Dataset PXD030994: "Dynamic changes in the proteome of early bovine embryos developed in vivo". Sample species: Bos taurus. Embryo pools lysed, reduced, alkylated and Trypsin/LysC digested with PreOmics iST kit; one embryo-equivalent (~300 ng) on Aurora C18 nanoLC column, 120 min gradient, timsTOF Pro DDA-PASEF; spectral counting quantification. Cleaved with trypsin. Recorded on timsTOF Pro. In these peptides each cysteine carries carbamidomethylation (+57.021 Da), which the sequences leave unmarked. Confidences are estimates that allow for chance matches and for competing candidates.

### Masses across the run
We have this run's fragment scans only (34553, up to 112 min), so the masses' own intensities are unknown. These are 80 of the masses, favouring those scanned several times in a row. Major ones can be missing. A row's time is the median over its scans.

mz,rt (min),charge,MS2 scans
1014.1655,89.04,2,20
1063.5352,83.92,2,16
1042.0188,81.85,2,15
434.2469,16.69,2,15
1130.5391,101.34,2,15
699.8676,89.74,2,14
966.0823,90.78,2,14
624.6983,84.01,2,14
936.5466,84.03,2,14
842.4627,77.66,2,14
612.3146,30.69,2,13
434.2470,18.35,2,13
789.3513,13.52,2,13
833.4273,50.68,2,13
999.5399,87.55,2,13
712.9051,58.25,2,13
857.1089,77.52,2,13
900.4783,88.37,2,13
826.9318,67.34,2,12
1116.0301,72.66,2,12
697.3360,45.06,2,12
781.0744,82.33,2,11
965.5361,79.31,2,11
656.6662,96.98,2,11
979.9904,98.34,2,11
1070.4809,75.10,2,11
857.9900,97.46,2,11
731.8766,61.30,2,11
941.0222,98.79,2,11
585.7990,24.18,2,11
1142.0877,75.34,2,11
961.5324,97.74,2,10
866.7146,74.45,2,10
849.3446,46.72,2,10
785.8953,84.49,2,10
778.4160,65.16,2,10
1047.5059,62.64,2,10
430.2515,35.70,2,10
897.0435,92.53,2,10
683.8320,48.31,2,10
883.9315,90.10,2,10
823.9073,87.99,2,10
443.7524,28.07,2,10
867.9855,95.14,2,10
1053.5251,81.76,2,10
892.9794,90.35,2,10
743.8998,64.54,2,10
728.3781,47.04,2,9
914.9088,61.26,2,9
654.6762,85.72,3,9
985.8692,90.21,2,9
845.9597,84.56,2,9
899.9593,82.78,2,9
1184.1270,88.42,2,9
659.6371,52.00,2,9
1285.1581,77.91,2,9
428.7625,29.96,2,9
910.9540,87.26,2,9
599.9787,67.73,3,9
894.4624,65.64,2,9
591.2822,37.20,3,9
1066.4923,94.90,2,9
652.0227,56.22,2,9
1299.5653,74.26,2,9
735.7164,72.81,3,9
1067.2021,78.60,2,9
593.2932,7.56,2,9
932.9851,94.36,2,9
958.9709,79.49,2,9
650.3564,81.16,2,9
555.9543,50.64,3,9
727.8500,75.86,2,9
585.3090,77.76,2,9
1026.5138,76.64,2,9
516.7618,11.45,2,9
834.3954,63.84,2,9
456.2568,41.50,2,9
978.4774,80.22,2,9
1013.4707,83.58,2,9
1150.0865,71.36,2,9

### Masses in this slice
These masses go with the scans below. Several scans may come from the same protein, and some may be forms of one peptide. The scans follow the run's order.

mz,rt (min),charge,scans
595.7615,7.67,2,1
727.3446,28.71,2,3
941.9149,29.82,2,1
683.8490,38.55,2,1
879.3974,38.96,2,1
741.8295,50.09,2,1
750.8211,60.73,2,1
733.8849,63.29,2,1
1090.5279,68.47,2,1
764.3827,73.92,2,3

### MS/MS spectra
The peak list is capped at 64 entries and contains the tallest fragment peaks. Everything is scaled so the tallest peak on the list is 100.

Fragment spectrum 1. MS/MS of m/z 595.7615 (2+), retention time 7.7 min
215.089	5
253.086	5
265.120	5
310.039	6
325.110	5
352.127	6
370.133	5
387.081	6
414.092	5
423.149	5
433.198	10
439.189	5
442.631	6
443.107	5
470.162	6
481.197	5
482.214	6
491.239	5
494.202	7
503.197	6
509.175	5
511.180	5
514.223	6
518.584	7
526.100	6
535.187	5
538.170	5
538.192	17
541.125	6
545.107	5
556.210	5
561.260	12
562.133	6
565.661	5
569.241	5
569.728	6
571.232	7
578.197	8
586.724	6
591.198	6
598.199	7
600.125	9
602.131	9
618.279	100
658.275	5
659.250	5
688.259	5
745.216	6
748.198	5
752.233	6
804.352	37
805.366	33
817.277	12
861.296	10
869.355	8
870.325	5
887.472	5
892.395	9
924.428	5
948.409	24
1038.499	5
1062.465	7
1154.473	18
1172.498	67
Proposed peptide: QNGSWGQEER
Confidence: secure, 99%
Labelled peaks: 370.133 is b(4)-NH3+, 433.198 is y(3)+, 556.210 is b(5)-NH3+, 561.260 is y(4)+, 618.279 is y(5)+, 804.352 is y(6)+, 869.355 is b(8)-H2O+, 870.325 is b(8)-NH3+, 948.409 is y(8)+, 1062.465 is y(9)+

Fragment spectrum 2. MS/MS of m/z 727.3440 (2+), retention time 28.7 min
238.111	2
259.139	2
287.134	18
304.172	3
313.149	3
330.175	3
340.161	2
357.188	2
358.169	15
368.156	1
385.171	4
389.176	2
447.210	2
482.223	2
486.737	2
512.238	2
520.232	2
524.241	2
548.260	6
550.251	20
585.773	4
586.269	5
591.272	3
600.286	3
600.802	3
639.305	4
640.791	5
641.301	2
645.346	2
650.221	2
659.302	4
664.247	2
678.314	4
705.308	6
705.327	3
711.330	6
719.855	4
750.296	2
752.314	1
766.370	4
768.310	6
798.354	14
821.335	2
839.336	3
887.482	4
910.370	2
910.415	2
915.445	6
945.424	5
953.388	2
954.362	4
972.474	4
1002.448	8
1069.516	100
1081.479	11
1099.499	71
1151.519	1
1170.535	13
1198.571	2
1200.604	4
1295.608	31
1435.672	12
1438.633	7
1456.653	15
Proposed peptide: GTPEPGPLNATDER
Confidence: secure, 99%
Labelled peaks: 287.134 is y(2)-NH3+, 385.171 is b(4)+, 482.223 is b(5)+, 486.737 is y(9)++, 520.232 is y(4)+, 591.272 is y(5)+, 639.305 is y(12)-H2O++, 705.308 is y(6)+, 915.445 is y(8)+, 972.474 is y(9)+, 1069.516 is y(10)+, 1198.571 is y(11)+, 1295.608 is y(12)+

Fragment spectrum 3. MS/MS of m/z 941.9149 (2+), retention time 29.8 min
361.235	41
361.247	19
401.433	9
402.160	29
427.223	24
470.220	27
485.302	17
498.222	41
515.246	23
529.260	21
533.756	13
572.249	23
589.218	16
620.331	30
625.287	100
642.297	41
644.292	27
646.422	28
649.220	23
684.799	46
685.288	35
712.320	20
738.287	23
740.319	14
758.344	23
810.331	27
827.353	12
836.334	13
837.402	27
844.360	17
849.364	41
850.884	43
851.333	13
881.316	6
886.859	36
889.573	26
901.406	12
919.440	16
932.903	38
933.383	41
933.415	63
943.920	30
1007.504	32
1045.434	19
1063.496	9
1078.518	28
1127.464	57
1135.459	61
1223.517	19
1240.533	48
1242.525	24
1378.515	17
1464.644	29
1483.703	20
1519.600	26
Proposed peptide: NATDLQNSGM[+15.9949]SEEELTK
Confidence: probable, 85%
Labelled peaks: 361.247 is y(3)+, 402.160 is b(4)+, 498.222 is b(5)-NH3+, 515.246 is b(5)+, 625.287 is b(6)-H2O+, 684.799 is y(12)++, 740.319 is b(7)-NH3+, 827.353 is b(8)-NH3+, 849.364 is y(15)++, 901.406 is b(9)+, 932.903 is precursor-H2O++, 933.415 is precursor-NH3++, 1135.459 is b(11)+, 1223.517 is y(11)-NH3+, 1240.533 is y(11)+, 1464.644 is y(13)-NH3+

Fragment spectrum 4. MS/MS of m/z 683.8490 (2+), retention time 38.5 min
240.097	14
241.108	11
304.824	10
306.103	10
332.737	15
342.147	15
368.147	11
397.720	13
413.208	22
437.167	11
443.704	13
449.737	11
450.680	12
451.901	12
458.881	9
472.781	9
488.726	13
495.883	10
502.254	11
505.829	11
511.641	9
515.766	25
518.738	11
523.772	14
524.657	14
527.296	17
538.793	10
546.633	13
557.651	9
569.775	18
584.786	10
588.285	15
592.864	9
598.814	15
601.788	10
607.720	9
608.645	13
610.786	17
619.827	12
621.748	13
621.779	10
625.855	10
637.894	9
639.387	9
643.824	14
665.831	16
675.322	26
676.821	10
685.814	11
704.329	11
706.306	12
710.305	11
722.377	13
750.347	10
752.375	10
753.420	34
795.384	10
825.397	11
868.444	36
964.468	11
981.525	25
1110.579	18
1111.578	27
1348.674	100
Proposed peptide: QQELDNLLHEK
Confidence: secure, 99%
Labelled peaks: 240.097 is b(2)-NH3+, 368.147 is b(3)-H2O+, 413.208 is y(3)+, 601.788 is b(10)-H2O++, 610.786 is b(10)++, 619.827 is y(10)++, 639.387 is y(5)+, 675.322 is precursor-NH3++, 710.305 is b(6)-H2O+, 753.420 is y(6)+, 868.444 is y(7)+, 981.525 is y(8)+, 1110.579 is y(9)+

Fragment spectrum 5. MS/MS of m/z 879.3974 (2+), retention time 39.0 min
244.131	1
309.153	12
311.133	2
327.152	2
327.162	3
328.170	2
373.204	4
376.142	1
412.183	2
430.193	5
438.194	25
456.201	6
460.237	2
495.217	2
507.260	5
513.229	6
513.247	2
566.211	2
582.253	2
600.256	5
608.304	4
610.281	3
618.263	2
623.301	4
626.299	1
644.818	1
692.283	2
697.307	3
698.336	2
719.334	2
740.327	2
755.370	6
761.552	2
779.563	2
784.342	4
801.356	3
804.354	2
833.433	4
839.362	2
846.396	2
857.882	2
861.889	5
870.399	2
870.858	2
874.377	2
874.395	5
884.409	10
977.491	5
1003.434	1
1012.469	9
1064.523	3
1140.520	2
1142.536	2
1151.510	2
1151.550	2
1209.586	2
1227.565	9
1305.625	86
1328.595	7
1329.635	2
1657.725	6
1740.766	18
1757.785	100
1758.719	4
Proposed peptide: VGSDATSQQEFTSCLK
Confidence: secure, 99%
Labelled peaks: 244.131 is b(3)+, 412.183 is b(5)-H2O+, 430.193 is b(5)+, 507.260 is y(4)+, 513.229 is b(6)-H2O+, 600.256 is b(7)-H2O+, 608.304 is y(5)+, 618.263 is b(7)+, 755.370 is y(6)+, 801.356 is y(14)++, 846.396 is a(9)+, 870.399 is precursor-H2O++, 874.395 is b(9)+, 884.409 is y(7)+, 1003.434 is b(10)+, 1012.469 is y(8)+, 1140.520 is y(9)+, 1227.565 is y(10)+, 1328.595 is y(11)+, 1757.785 is precursor+

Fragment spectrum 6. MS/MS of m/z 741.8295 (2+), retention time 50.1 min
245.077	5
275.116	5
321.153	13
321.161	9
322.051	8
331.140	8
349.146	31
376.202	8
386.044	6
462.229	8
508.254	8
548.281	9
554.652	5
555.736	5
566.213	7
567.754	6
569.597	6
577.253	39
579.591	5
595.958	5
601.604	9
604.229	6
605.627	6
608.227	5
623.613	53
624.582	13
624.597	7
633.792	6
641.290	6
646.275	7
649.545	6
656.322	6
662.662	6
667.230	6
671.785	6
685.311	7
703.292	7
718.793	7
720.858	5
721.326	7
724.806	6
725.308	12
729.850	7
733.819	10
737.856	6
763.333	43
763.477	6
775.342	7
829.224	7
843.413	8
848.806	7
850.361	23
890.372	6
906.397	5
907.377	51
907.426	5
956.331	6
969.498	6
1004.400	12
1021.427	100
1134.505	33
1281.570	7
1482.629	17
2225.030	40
Proposed peptide: NSFLNGSWGSEER
Confidence: secure, 99%
Labelled peaks: 321.153 is a(3)+, 331.140 is b(3)-H2O+, 349.146 is b(3)+, 462.229 is b(4)+, 567.754 is y(10)++, 577.253 is y(5)+, 641.290 is y(11)++, 703.292 is b(7)-NH3+, 763.333 is y(6)+, 850.361 is y(7)+, 906.397 is b(8)+, 907.377 is y(8)+, 1004.400 is y(9)-NH3+, 1021.427 is y(9)+, 1134.505 is y(10)+, 1281.570 is y(11)+

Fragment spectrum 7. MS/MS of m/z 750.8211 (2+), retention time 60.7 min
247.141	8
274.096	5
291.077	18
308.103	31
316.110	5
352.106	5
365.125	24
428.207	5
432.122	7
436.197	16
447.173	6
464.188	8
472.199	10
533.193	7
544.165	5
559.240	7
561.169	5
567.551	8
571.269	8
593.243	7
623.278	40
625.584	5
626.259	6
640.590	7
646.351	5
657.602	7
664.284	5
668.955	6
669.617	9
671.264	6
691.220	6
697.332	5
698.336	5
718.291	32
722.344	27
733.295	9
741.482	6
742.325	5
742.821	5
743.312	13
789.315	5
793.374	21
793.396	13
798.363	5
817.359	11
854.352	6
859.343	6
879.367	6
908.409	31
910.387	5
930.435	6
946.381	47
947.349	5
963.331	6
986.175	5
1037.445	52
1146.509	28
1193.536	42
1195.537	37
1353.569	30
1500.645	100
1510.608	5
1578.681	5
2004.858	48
Proposed peptide: FCGVEDAVSEMTR
Confidence: secure, 99%
Labelled peaks: 308.103 is b(2)+, 316.110 is internal-EDA, 365.125 is b(3)+, 436.197 is a(4)+, 464.188 is b(4)+, 593.243 is b(5)+, 623.278 is y(5)+, 722.344 is y(6)+, 793.374 is y(7)+, 908.409 is y(8)+, 1037.445 is y(9)+, 1193.536 is y(11)+, 1353.569 is y(12)+, 1500.645 is precursor+

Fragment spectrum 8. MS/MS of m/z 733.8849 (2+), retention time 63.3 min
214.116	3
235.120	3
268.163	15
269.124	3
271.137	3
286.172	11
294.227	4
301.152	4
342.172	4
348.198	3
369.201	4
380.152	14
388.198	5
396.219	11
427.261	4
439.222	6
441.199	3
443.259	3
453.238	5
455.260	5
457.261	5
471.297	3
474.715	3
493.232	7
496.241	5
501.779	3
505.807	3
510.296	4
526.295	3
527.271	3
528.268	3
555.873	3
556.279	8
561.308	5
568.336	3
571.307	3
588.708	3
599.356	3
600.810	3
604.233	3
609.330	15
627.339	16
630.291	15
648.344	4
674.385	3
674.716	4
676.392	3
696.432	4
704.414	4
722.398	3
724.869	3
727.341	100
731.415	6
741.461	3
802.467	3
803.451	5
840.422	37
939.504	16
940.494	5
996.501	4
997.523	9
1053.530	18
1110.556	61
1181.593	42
Proposed peptide: no reliable match

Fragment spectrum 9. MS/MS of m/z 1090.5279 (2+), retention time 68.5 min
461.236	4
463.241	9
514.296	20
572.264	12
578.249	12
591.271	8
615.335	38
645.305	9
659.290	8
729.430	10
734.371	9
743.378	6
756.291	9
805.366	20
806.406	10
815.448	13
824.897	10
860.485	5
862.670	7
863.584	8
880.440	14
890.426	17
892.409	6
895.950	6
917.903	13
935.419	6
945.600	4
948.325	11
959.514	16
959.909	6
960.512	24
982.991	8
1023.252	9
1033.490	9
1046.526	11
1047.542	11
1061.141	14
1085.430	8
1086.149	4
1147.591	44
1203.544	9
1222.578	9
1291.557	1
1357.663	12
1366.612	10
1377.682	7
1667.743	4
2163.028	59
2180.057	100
Proposed peptide: AFLEENTEVTSSGSLTPEIR
Confidence: probable, 90%
Labelled peaks: 461.236 is b(4)+, 514.296 is y(4)+, 572.264 is b(5)-H2O+, 615.335 is y(5)+, 805.366 is b(7)+, 815.448 is y(7)+, 959.514 is y(9)+, 1033.490 is b(9)+, 1046.526 is y(19)-NH3++, 1147.591 is y(11)+, 1203.544 is b(11)-H2O+, 1291.557 is b(12)-NH3+, 1357.663 is y(13)-H2O+, 2180.057 is precursor+

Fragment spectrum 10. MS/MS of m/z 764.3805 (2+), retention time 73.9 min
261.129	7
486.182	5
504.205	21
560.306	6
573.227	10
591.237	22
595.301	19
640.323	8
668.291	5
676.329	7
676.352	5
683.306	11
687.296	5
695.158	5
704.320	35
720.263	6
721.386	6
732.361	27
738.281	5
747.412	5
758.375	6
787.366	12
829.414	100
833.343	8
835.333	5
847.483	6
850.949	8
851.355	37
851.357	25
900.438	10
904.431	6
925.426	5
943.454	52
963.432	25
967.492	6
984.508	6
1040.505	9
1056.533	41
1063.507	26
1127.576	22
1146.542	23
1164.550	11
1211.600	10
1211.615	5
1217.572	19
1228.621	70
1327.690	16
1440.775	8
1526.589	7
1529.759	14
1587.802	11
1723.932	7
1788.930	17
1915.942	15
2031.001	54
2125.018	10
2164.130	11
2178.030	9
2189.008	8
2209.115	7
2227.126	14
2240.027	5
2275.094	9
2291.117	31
Proposed peptide: unassigned

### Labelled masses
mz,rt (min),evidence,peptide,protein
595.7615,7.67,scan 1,QNGSWGQEER,LGALS4
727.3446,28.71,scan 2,GTPEPGPLNATDER,DNPEP
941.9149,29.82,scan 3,NATDLQNSGM[+15.9949]SEEELTK,PEX19
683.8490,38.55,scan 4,QQELDNLLHEK,TBL3
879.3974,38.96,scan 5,VGSDATSQQEFTSCLK,PEX19
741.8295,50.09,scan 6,NSFLNGSWGSEER,LGALS4
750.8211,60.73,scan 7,FCGVEDAVSEMTR,PSPH
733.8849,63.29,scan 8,unknown,-
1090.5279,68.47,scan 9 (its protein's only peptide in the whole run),AFLEENTEVTSSGSLTPEIR,ETFBKMT (rests on one peptide)
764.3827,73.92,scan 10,unknown,-

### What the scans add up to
- Scans 1 and 6: 2 peptides of Galectin-4 (LGALS4, Q3T0D6). These scans cover residues 80-89 and 258-270 of its 332 residues.
- Scans 3 and 5: 2 peptides of Peroxisomal biogenesis factor 19 (PEX19, Q3SZD1). These scans cover residues 115-130 and 139-155 of its 299 residues.